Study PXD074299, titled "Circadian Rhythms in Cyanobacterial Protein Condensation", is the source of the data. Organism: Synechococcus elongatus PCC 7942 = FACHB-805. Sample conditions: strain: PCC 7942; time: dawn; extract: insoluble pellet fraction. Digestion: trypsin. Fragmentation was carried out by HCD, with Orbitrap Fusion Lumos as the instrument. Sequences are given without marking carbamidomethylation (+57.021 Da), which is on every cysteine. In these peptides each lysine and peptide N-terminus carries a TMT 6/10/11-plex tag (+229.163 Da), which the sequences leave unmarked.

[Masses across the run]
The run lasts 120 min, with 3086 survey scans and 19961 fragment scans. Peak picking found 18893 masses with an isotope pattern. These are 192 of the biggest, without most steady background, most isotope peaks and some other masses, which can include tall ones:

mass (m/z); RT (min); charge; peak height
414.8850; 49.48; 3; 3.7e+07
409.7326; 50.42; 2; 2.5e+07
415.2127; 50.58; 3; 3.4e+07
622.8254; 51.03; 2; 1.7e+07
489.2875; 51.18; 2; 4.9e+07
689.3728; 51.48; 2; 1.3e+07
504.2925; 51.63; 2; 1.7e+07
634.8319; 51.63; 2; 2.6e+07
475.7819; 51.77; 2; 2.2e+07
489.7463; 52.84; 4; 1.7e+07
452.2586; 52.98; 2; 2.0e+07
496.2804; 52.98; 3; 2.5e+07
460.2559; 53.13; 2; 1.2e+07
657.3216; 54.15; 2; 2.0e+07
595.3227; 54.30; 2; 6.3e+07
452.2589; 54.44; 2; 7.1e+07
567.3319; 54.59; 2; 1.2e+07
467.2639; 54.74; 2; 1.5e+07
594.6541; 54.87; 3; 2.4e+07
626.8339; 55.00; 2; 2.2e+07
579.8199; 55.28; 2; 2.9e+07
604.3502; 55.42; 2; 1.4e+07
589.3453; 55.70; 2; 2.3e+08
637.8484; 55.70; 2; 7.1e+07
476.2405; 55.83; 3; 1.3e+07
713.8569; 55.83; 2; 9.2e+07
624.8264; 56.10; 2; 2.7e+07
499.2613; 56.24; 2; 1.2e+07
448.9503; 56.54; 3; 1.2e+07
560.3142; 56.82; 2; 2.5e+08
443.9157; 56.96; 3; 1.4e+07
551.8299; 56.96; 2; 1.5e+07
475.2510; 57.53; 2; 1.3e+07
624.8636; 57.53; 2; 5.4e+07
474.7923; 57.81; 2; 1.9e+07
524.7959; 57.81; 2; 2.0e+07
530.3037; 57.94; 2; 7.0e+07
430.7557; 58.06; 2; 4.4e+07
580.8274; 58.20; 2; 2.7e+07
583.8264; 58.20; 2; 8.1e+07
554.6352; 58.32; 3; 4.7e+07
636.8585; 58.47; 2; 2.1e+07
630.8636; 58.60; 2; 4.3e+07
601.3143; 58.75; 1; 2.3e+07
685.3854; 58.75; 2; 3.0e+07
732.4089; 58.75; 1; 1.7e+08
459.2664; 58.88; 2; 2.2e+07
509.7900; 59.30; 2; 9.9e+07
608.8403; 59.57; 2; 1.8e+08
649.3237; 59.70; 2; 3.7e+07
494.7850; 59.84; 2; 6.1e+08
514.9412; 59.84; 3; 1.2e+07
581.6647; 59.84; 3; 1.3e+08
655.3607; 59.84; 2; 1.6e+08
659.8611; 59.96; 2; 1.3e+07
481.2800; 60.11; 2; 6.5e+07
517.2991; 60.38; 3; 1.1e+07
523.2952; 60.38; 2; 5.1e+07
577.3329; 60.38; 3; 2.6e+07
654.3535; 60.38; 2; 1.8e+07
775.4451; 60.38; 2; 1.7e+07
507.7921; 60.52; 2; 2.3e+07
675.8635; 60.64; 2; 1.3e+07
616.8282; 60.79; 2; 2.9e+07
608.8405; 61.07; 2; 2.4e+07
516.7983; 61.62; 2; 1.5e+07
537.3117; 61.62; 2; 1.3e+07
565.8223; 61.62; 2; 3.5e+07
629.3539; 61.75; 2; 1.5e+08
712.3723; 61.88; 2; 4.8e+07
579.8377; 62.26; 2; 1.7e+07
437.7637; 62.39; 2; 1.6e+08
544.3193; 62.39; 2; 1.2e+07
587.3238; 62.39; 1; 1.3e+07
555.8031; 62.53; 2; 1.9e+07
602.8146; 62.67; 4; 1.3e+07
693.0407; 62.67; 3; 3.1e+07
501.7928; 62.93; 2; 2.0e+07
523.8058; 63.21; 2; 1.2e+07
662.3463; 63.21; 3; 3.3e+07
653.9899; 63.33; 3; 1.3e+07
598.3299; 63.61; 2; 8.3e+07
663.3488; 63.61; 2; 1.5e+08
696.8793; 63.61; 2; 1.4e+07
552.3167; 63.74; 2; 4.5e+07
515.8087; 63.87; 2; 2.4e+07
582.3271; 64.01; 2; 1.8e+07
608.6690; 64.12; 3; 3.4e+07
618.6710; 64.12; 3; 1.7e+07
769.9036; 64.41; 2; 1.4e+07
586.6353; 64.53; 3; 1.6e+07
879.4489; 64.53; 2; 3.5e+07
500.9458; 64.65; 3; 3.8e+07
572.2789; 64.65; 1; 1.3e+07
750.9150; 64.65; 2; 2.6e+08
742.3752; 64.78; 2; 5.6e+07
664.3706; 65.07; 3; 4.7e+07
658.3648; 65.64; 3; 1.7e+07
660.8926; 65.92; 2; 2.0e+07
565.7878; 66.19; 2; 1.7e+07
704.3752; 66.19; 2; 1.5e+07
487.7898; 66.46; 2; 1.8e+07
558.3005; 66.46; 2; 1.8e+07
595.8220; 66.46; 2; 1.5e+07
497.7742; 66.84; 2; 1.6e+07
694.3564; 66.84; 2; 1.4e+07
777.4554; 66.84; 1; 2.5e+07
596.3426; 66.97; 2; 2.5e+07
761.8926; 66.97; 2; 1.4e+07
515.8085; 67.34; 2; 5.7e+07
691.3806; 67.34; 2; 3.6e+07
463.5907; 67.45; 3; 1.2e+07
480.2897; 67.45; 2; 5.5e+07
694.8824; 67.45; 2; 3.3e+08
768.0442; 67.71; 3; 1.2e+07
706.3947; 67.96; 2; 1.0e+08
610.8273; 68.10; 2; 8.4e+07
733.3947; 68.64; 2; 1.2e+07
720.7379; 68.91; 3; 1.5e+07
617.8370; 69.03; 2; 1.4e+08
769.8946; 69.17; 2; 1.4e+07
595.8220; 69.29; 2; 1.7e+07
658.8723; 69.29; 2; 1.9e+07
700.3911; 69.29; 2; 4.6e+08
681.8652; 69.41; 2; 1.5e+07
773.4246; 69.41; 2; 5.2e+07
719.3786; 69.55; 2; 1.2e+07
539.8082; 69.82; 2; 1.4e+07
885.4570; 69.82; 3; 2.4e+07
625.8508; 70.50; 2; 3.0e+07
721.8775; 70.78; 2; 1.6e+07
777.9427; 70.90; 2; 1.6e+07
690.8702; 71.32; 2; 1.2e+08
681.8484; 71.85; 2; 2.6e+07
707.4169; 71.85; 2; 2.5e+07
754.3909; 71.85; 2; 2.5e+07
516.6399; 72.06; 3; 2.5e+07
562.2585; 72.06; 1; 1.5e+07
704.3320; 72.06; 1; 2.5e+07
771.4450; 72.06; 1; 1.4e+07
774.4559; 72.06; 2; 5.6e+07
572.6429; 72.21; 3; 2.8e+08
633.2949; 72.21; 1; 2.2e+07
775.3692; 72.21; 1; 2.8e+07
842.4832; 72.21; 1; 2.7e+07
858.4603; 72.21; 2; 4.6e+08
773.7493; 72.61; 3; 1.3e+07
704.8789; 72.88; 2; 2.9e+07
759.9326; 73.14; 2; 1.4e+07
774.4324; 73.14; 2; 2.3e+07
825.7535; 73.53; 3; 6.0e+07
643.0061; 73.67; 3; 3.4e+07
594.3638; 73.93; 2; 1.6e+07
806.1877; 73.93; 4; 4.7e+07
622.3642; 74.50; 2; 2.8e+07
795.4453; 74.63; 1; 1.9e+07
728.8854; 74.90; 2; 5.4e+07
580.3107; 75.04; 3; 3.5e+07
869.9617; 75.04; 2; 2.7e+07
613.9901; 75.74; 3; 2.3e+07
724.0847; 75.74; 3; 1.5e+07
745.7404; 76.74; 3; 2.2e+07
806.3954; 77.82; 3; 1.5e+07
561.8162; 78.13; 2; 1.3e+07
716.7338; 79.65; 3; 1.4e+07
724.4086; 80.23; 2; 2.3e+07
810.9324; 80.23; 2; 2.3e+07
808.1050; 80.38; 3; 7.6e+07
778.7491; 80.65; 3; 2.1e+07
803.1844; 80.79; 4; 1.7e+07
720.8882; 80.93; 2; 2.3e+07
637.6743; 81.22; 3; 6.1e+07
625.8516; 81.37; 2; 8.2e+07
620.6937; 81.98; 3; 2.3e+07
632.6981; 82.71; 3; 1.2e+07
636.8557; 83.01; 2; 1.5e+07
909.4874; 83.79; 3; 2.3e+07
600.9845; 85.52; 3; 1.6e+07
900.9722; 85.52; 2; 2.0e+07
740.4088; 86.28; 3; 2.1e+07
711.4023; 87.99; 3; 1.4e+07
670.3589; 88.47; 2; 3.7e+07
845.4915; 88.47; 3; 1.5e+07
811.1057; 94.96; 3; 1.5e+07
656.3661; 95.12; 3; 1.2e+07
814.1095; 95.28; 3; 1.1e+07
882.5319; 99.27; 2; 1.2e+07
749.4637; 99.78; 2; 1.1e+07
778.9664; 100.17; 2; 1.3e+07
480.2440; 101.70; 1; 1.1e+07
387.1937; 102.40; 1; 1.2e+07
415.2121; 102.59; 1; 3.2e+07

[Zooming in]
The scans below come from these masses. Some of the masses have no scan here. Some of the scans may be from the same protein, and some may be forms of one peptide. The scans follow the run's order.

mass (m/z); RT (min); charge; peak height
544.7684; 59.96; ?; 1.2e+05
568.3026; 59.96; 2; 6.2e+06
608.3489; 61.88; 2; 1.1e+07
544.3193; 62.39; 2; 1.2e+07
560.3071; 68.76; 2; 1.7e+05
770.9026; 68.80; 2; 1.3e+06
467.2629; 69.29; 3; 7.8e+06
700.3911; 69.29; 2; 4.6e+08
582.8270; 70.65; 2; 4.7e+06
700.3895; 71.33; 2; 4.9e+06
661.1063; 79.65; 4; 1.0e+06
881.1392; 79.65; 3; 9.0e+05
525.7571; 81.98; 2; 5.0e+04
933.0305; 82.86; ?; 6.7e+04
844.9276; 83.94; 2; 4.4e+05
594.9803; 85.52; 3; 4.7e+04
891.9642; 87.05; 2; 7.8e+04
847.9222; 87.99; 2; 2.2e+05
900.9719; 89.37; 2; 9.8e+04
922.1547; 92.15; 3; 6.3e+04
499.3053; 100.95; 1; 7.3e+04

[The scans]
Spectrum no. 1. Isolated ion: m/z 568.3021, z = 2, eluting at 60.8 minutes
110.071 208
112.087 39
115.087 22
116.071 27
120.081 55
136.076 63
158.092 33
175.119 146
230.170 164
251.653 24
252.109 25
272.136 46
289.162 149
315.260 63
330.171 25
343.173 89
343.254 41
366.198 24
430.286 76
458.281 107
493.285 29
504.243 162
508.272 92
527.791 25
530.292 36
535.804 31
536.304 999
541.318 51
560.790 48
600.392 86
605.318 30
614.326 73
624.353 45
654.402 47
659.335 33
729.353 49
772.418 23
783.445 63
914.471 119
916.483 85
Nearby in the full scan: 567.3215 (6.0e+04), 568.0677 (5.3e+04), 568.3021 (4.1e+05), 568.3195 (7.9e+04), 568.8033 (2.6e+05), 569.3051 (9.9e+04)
What it could be:
  IDM(ox)IENR (99%)
Peak identities:
mz,ion
175.119,y1
289.162,y2
343.254,b1
458.281,b2
605.318,b3
158.092,y1-NH3
272.136,y2-NH3
614.326,y5-CH4SO
729.353,y6-CH4SO
541.318,b3-CH4SO
654.402,b4-CH4SO
783.445,b5-CH4SO
315.260,a1
430.286,a2
536.304,p-CH4SO(2+)
112.087,Imm-R-NH3
230.170,intact tag

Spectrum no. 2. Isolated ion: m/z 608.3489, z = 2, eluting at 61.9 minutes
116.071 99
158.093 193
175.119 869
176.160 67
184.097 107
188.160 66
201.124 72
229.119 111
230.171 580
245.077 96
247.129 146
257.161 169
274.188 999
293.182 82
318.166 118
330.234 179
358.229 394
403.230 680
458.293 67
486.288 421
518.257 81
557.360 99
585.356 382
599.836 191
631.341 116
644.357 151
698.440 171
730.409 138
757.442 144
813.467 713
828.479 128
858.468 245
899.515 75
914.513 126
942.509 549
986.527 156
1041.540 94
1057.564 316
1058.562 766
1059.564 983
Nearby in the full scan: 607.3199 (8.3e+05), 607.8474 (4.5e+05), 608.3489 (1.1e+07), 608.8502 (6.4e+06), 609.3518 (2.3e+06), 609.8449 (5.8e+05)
What it could be:
  QQVLDEVR (99%)
Peak identities:
mz,ion
175.119,y1
274.188,y2
403.230,y3
518.257,y4
631.341,y5
730.409,y6
858.468,y7
358.229,b1
486.288,b2
585.356,b3
698.440,b4
813.467,b5
942.509,b6
158.093,y1-NH3
257.161,y2-NH3
330.234,a1
458.293,a2
557.360,a3
914.513,a6
599.836,p-NH3(2+)
201.124,LD-CO internal
229.119,LD internal
245.077,DE internal
230.171,intact tag

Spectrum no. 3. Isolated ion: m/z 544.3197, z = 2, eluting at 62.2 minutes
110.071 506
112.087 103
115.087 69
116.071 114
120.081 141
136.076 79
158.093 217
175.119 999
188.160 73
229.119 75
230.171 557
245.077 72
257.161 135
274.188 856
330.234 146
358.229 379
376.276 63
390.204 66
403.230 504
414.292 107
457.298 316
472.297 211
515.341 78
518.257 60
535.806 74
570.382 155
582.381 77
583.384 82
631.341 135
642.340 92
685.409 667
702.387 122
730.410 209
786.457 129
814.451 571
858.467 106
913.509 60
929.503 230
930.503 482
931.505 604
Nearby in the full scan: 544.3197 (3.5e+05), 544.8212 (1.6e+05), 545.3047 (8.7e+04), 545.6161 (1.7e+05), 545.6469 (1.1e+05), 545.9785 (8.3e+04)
Relative to scan 2, this peptide measures about 128.06 Da lighter. The peaks in common include that scan's b1, y1, y2, y3, y4, y5 and y6. Shifted by that mass: that scan's b3 to 457.298 (b2 here), b4 to 570.382 (b3 here), b5 to 685.409 (b4 here), b6 to 814.451 (b5 here).
What it could be:
  QVLDEVR (99%)
Peak identities:
mz,ion
175.119,y1
274.188,y2
403.230,y3
518.257,y4
631.341,y5
730.410,y6
358.229,b1
457.298,b2
570.382,b3
685.409,b4
814.451,b5
158.093,y1-NH3
257.161,y2-NH3
330.234,a1
786.457,a5
535.806,p-NH3(2+)
229.119,LD internal
245.077,DE internal
112.087,Imm-R-NH3
230.171,intact tag

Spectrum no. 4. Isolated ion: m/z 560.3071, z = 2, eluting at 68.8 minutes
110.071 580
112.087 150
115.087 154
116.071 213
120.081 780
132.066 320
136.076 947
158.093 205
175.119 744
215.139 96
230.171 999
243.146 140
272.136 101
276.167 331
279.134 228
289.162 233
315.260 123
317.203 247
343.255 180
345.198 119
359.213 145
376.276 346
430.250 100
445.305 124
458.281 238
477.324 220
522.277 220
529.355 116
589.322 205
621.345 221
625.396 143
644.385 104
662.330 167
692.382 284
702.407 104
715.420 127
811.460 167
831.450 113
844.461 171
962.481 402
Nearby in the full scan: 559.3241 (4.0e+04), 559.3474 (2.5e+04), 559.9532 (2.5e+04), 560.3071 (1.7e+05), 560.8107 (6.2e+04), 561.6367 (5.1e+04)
Relative to scan 1, this peptide measures about 15.99 Da lighter. The peaks in common include scan 1's b1, b2, y1 and y2. Moved by the same mass: that scan's b3 to 589.322.
What it could be:
  IDMIENR (99%)
Peak identities:
mz,ion
175.119,y1
289.162,y2
662.330,y5
343.255,b1
458.281,b2
589.322,b3
702.407,b4
831.450,b5
158.093,y1-NH3
272.136,y2-NH3
315.260,a1
112.087,Imm-R-NH3
230.171,intact tag

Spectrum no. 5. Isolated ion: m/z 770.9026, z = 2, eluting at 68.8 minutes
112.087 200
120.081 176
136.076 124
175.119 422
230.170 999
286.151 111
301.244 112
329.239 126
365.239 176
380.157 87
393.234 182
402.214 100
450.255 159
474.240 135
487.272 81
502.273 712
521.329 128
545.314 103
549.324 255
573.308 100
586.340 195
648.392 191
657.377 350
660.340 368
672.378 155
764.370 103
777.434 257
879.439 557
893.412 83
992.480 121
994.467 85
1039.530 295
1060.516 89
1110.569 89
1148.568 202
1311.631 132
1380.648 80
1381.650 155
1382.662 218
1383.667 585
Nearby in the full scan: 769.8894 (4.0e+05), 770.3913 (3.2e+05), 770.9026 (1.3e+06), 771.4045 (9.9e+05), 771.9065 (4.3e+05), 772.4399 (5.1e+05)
What it could be:
  YGVVEFDAQQR (99%)
Peak identities:
mz,ion
175.119,y1
502.273,y4
764.370,y6
893.412,y7
992.480,y8
1148.568,y10
393.234,b1
450.255,b2
549.324,b3
648.392,b4
777.434,b5
1039.530,b7
1110.569,b8
286.151,y2-NH3
365.239,a1
521.329,a3
112.087,Imm-R-NH3
120.081,Imm-F
136.076,Imm-Y
230.170,intact tag

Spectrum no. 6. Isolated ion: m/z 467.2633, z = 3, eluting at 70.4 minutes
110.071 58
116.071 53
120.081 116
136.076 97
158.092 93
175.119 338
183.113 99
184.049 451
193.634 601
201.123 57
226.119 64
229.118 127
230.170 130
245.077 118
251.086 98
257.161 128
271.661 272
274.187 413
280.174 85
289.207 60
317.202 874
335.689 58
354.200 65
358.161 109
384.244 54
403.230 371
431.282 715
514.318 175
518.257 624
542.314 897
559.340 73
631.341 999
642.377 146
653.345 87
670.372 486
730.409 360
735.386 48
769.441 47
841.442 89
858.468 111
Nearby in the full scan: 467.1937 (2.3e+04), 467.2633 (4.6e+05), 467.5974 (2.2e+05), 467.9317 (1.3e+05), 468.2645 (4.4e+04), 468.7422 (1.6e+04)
Compared with scan 2, the neutral mass is about 184.08 Da heavier. The peaks in common include scan 2's y1, y2, y3, y4, y5, y6 and y7. Moved by the same mass: scan 2's b1 to 542.314 (b3 here), b2 to 670.372 (b4 here), b3 to 769.441 (b5 here).
What it could be:
  SPQQVLDEVR (99%)
Peak identities:
mz,ion
175.119,y1
274.187,y2
403.230,y3
518.257,y4
631.341,y5
730.409,y6
858.468,y7
317.202,b1
542.314,b3
670.372,b4
769.441,b5
158.092,y1-NH3
257.161,y2-NH3
841.442,y7-NH3
653.345,b4-NH3
289.207,a1
514.318,a3
642.377,a4
201.123,LD-CO internal
226.119,PQ internal
229.118,LD internal
245.077,DE internal
358.161,LDE internal
230.170,intact tag

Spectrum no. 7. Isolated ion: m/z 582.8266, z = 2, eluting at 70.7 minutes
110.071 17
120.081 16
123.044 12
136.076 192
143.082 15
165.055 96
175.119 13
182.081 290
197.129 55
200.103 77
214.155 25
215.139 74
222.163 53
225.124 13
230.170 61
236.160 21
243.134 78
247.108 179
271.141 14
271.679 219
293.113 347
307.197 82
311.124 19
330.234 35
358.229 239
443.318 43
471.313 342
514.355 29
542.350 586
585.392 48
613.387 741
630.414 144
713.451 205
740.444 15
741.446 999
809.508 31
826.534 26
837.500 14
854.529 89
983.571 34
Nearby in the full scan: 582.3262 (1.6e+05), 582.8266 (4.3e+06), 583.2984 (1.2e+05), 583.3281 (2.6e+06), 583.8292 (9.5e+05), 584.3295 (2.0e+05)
What it could be:
  QIAAQIEY (99%)
Peak identities:
mz,ion
182.081,y1
311.124,y2
358.229,b1
471.313,b2
542.350,b3
613.387,b4
741.446,b5
854.529,b6
983.571,b7
293.113,y2-H2O
837.500,b6-NH3
330.234,a1
443.318,a2
514.355,a3
585.392,a4
713.451,a5
826.534,a6
143.082,AA internal
200.103,AQ internal
215.139,IE-CO internal
225.124,IE-H2O internal
243.134,IE internal
271.141,AAQ internal
136.076,Imm-Y
230.170,intact tag

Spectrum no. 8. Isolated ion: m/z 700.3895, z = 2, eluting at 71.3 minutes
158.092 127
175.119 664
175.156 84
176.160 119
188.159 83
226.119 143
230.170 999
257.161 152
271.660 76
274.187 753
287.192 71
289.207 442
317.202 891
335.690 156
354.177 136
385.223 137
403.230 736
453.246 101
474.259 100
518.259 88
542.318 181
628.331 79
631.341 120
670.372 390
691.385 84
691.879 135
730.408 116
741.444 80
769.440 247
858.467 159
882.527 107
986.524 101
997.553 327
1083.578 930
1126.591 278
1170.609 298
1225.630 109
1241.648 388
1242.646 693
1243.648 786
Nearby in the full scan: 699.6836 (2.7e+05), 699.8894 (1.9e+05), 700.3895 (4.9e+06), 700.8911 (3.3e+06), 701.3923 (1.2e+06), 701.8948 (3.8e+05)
The same neutral mass as scan 6, at another charge. The peaks in common include that scan's b5, y1, y2, y3, y4, y5, y6 and y7.
What it could be:
  SPQQVLDEVR (99%)
Peak identities:
mz,ion
175.119,y1
274.187,y2
403.230,y3
518.259,y4
631.341,y5
730.408,y6
858.467,y7
986.524,y8
1083.578,y9
317.202,b1
542.318,b3
670.372,b4
769.440,b5
882.527,b6
997.553,b7
1126.591,b8
158.092,y1-NH3
257.161,y2-NH3
385.223,y3-H2O
289.207,a1
741.444,a5
691.385,p-H2O(2+)
691.879,p-NH3(2+)
226.119,PQ internal
354.177,PQQ internal
453.246,PQQV internal
230.170,intact tag

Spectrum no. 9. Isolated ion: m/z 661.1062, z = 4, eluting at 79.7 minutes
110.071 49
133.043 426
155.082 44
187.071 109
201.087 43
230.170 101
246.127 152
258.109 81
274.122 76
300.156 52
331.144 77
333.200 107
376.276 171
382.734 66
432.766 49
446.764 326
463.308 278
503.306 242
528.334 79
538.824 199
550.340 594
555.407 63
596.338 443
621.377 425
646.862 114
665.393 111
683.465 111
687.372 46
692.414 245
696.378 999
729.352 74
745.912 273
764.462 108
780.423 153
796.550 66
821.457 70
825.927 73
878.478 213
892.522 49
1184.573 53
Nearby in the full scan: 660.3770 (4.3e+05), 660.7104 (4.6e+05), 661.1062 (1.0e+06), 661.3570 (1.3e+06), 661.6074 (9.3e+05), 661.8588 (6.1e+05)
What it could be:
  NALHVQLADEAVCIGEAASSK (99%)
Peak identities:
mz,ion
376.276,y1
463.308,y2
550.340,y3
621.377,y4
692.414,y5
821.457,y6
878.478,y7
528.334,b3
665.393,b4
333.200,b4(2+)
764.462,b5
382.734,b5(2+)
892.522,b6
446.764,b6(2+)
503.306,b7(2+)
538.824,b8(2+)
596.338,b9(2+)
696.378,b11(2+)
745.912,b12(2+)
825.927,b13(2+)
687.372,b11-H2O(2+)
187.071,AD internal
201.087,EA internal
246.127,CI-CO internal
258.109,GEA internal
274.122,CI internal
300.156,LAD internal
331.144,AVC internal
110.071,Imm-H
133.043,Imm-C(cam)
230.170,intact tag
Another precursor seems to contribute: ILVQLPGVSNPEQAER, charge 3, m/z 660.38; its peaks: b3 555.407, b4 683.465, y6 729.352, b5 796.550

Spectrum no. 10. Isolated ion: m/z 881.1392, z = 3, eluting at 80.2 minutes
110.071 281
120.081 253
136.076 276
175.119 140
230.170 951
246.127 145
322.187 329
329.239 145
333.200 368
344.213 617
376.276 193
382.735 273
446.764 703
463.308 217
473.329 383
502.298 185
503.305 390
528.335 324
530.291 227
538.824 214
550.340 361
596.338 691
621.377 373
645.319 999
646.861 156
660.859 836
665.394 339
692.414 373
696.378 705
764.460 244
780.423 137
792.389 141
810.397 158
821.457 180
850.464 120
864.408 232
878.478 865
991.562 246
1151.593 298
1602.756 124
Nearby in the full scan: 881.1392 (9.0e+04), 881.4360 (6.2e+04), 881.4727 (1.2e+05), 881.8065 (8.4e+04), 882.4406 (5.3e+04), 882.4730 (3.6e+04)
Same neutral mass as scan 9, at another charge. Recurring here: that scan's b11(2+), y1, y2, y3, y4, y5, y6 and y7.
What it could be:
  NALHVQLADEAVCIGEAASSK (99%)
Peak identities:
mz,ion
376.276,y1
463.308,y2
550.340,y3
621.377,y4
692.414,y5
821.457,y6
878.478,y7
991.562,y8
1151.593,y9
344.213,b1
528.335,b3
665.394,b4
333.200,b4(2+)
764.460,b5
382.735,b5(2+)
446.764,b6(2+)
503.305,b7(2+)
538.824,b8(2+)
596.338,b9(2+)
660.859,b10(2+)
696.378,b11(2+)
810.397,y14-NH3(2+)
322.187,ALH internal
110.071,Imm-H
230.170,intact tag

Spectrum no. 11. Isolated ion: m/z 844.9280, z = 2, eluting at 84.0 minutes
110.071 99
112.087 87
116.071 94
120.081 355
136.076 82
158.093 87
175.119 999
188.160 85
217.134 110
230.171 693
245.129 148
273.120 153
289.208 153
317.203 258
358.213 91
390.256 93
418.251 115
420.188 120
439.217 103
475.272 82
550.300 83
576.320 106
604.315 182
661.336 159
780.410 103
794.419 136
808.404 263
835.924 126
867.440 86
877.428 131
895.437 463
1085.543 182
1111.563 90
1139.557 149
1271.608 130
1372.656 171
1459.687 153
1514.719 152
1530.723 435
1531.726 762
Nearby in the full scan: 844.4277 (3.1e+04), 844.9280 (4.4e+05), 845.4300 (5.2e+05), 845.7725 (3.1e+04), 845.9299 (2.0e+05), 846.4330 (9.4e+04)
What it could be:
  STGEGFSPFLFDR (99%)
Peak identities:
mz,ion
175.119,y1
550.300,y4
794.419,y6
1085.543,y9
1271.608,y11
1372.656,y12
317.203,b1
418.251,b2
475.272,b3
604.315,b4
661.336,b5
808.404,b6
895.437,b7
1139.557,b9
158.093,y1-NH3
273.120,y2-NH3
420.188,y3-NH3
877.428,b7-H2O
289.208,a1
390.256,a2
576.320,a4
780.410,a6
867.440,a7
1111.563,a9
835.924,p-H2O(2+)
217.134,PF-CO internal
245.129,PF internal
358.213,PFL internal
112.087,Imm-R-NH3
120.081,Imm-F
230.171,intact tag

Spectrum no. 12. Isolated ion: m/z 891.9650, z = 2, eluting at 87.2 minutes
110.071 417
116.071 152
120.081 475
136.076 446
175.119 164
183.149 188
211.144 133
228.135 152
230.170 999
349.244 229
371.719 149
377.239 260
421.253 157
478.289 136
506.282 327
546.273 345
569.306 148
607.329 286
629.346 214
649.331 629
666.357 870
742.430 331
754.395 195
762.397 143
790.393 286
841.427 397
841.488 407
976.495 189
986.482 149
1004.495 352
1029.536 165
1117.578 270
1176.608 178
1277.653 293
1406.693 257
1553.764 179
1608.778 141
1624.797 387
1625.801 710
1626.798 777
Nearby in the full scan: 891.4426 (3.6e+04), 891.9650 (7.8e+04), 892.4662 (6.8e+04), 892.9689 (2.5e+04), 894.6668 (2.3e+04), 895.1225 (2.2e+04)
What it could be:
  FETFSYLPPLSD(-h2o)R (50%)
  FETFSYLPPLS(-h2o)DR (35%)
The fragments leave the site open.
Peak identities under the best match:
mz,ion
175.119,y1
569.306,y5
666.357,y6
1029.536,y9
1176.608,y10
1277.653,y11
1406.693,y12
377.239,b1
506.282,b2
607.329,b3
754.395,b4
841.427,b5
1004.495,b6
1117.578,b7
649.331,y6-NH3
986.482,b6-H2O
349.244,a1
478.289,a2
976.495,a6
183.149,LP-CO internal
211.144,LP internal
120.081,Imm-F
136.076,Imm-Y
230.170,intact tag

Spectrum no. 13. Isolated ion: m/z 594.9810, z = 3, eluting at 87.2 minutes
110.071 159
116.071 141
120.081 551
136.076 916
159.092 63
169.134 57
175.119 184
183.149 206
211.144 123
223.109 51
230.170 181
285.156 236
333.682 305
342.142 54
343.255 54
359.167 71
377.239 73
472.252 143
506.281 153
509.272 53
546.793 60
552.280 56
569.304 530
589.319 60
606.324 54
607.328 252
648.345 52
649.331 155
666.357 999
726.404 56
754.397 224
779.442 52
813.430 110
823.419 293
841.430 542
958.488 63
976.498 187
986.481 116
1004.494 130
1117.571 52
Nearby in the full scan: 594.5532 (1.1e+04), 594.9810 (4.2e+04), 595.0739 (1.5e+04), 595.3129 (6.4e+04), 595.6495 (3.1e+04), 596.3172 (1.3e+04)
What it could be:
  FETFSYLPPLSD(-h2o)R (55%)
  FETFSYLPPLS(-h2o)DR (35%)
The fragments leave the site open.
Peak identities under the best match:
mz,ion
175.119,y1
359.167,y3
472.252,y4
569.304,y5
285.156,y5(2+)
666.357,y6
333.682,y6(2+)
779.442,y7
377.239,b1
506.281,b2
607.328,b3
754.397,b4
841.430,b5
1004.494,b6
1117.571,b7
342.142,y3-NH3
552.280,y5-NH3
648.345,y6-H2O
649.331,y6-NH3
823.419,b5-H2O
986.481,b6-H2O
726.404,a4
813.430,a5
976.498,a6
183.149,LP-CO internal
211.144,LP internal
120.081,Imm-F
136.076,Imm-Y
230.170,intact tag

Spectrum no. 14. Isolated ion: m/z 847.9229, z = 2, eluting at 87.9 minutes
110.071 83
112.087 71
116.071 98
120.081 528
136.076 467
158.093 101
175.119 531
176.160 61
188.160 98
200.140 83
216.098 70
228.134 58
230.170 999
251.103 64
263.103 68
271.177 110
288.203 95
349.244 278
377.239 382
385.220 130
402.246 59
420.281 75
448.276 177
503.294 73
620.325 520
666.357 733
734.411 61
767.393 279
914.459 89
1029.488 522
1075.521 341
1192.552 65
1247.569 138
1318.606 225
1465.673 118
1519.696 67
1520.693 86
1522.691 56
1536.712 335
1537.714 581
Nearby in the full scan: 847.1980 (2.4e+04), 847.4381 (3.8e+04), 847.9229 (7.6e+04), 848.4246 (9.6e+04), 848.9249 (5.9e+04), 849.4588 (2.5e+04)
What it could be:
  FAGDFFDYTNLR (99%)
Peak identities:
mz,ion
175.119,y1
288.203,y2
402.246,y3
503.294,y4
666.357,y5
1075.521,y8
1247.569,y10
1318.606,y11
377.239,b1
448.276,b2
620.325,b4
767.393,b5
914.459,b6
1029.488,b7
1192.552,b8
158.093,y1-NH3
271.177,y2-NH3
385.220,y3-NH3
349.244,a1
420.281,a2
200.140,NL-CO internal
216.098,TN internal
228.134,NL internal
263.103,DF internal
112.087,Imm-R-NH3
120.081,Imm-F
136.076,Imm-Y
230.170,intact tag

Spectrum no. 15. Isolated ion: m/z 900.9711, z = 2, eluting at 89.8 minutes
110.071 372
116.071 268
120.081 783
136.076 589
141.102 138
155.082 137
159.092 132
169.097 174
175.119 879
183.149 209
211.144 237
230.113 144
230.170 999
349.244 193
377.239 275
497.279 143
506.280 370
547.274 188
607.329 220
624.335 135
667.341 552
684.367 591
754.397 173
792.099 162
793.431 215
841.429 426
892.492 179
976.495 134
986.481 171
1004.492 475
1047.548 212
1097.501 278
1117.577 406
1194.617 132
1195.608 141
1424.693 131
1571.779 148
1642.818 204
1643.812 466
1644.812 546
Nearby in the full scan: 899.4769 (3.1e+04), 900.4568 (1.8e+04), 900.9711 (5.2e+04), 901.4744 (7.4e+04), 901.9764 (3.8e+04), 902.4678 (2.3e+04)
What it could be:
  FETFSYLPPLSDR (99%)
Peak identities:
mz,ion
175.119,y1
684.367,y6
1047.548,y9
1194.617,y10
1424.693,y12
377.239,b1
506.280,b2
607.329,b3
754.397,b4
841.429,b5
1004.492,b6
1117.577,b7
667.341,y6-NH3
986.481,b6-H2O
349.244,a1
976.495,a6
183.149,LP-CO internal
211.144,LP internal
120.081,Imm-F
136.076,Imm-Y
230.170,intact tag
1195.608,y10 iso1

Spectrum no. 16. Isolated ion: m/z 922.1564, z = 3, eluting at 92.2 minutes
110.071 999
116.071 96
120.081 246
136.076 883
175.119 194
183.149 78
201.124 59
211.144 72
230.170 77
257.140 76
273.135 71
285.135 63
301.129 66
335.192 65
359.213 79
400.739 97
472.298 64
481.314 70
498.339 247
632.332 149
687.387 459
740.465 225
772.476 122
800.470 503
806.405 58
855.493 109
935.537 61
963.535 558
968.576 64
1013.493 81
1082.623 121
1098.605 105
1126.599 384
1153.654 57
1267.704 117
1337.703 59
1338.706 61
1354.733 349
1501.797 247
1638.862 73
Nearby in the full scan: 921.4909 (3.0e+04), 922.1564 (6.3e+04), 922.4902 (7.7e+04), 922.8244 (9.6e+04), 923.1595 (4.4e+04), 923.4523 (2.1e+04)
What it could be:
  ELTNLYYHFSNANLDLEPLLR (99%)
Peak identities:
mz,ion
175.119,y1
498.339,y4
740.465,y6
855.493,y7
968.576,y8
1082.623,y9
1153.654,y10
1267.704,y11
1354.733,y12
1501.797,y13
1638.862,y14
359.213,b1
472.298,b2
687.387,b4
800.470,b5
963.535,b6
1126.599,b7
632.332,b8(2+)
806.405,b11(2+)
481.314,y4-NH3
1337.703,y12-NH3
772.476,a5
935.537,a6
1098.605,a7
183.149,PL-CO internal
211.144,PL internal
257.140,HF-CO internal
273.135,YH-CO internal
285.135,HF internal
301.129,YH internal
110.071,Imm-H
120.081,Imm-F
136.076,Imm-Y
230.170,intact tag
1338.706,y12-NH3 iso1

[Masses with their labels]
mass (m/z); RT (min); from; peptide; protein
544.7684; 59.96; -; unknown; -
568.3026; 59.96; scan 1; IDM(ox)IENR; argG
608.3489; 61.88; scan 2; QQVLDEVR; cbbS
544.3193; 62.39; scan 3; QVLDEVR; cbbS
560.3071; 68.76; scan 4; IDMIENR; argG
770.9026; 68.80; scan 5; YGVVEFDAQQR; Glucose-1-phosphate thymidylyltransferase (Q31LD8)
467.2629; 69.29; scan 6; SPQQVLDEVR; cbbS
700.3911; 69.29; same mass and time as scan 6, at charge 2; SPQQVLDEVR; cbbS
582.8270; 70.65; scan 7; QIAAQIEY; cbbS
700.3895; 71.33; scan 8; SPQQVLDEVR; cbbS
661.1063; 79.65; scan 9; NALHVQLADEAVCIGEAASSK; accC
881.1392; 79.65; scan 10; NALHVQLADEAVCIGEAASSK; accC
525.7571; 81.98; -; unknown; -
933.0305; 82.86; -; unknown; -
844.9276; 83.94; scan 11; STGEGFSPFLFDR; DUF3769 domain-containing protein (Q31MI3)
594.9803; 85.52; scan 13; FETFSYLPPLSD(-h2o)R (site uncertain); cbbS
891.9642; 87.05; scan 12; FETFSYLPPLSD(-h2o)R (site uncertain); cbbS
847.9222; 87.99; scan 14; FAGDFFDYTNLR; DUF3769 domain-containing protein (Q31MI3)
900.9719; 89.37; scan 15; FETFSYLPPLSDR; cbbS
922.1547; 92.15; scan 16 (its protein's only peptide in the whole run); ELTNLYYHFSNANLDLEPLLR; trmB (rests on one peptide)
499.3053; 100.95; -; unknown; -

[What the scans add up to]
- Scans 2, 3, 6, 7, 8, 12, 13 and 15: 5 peptides of Ribulose bisphosphate carboxylase small subunit (cbbS, Q31NB2). These scans cover residues 12-32 and 67-76 of its 111 residues.
- Scans 11 and 14: 2 peptides of DUF3769 domain-containing protein (Synpcc7942_1706, Q31MI3). These scans cover residues 622-633 and 639-651 of its 730 residues.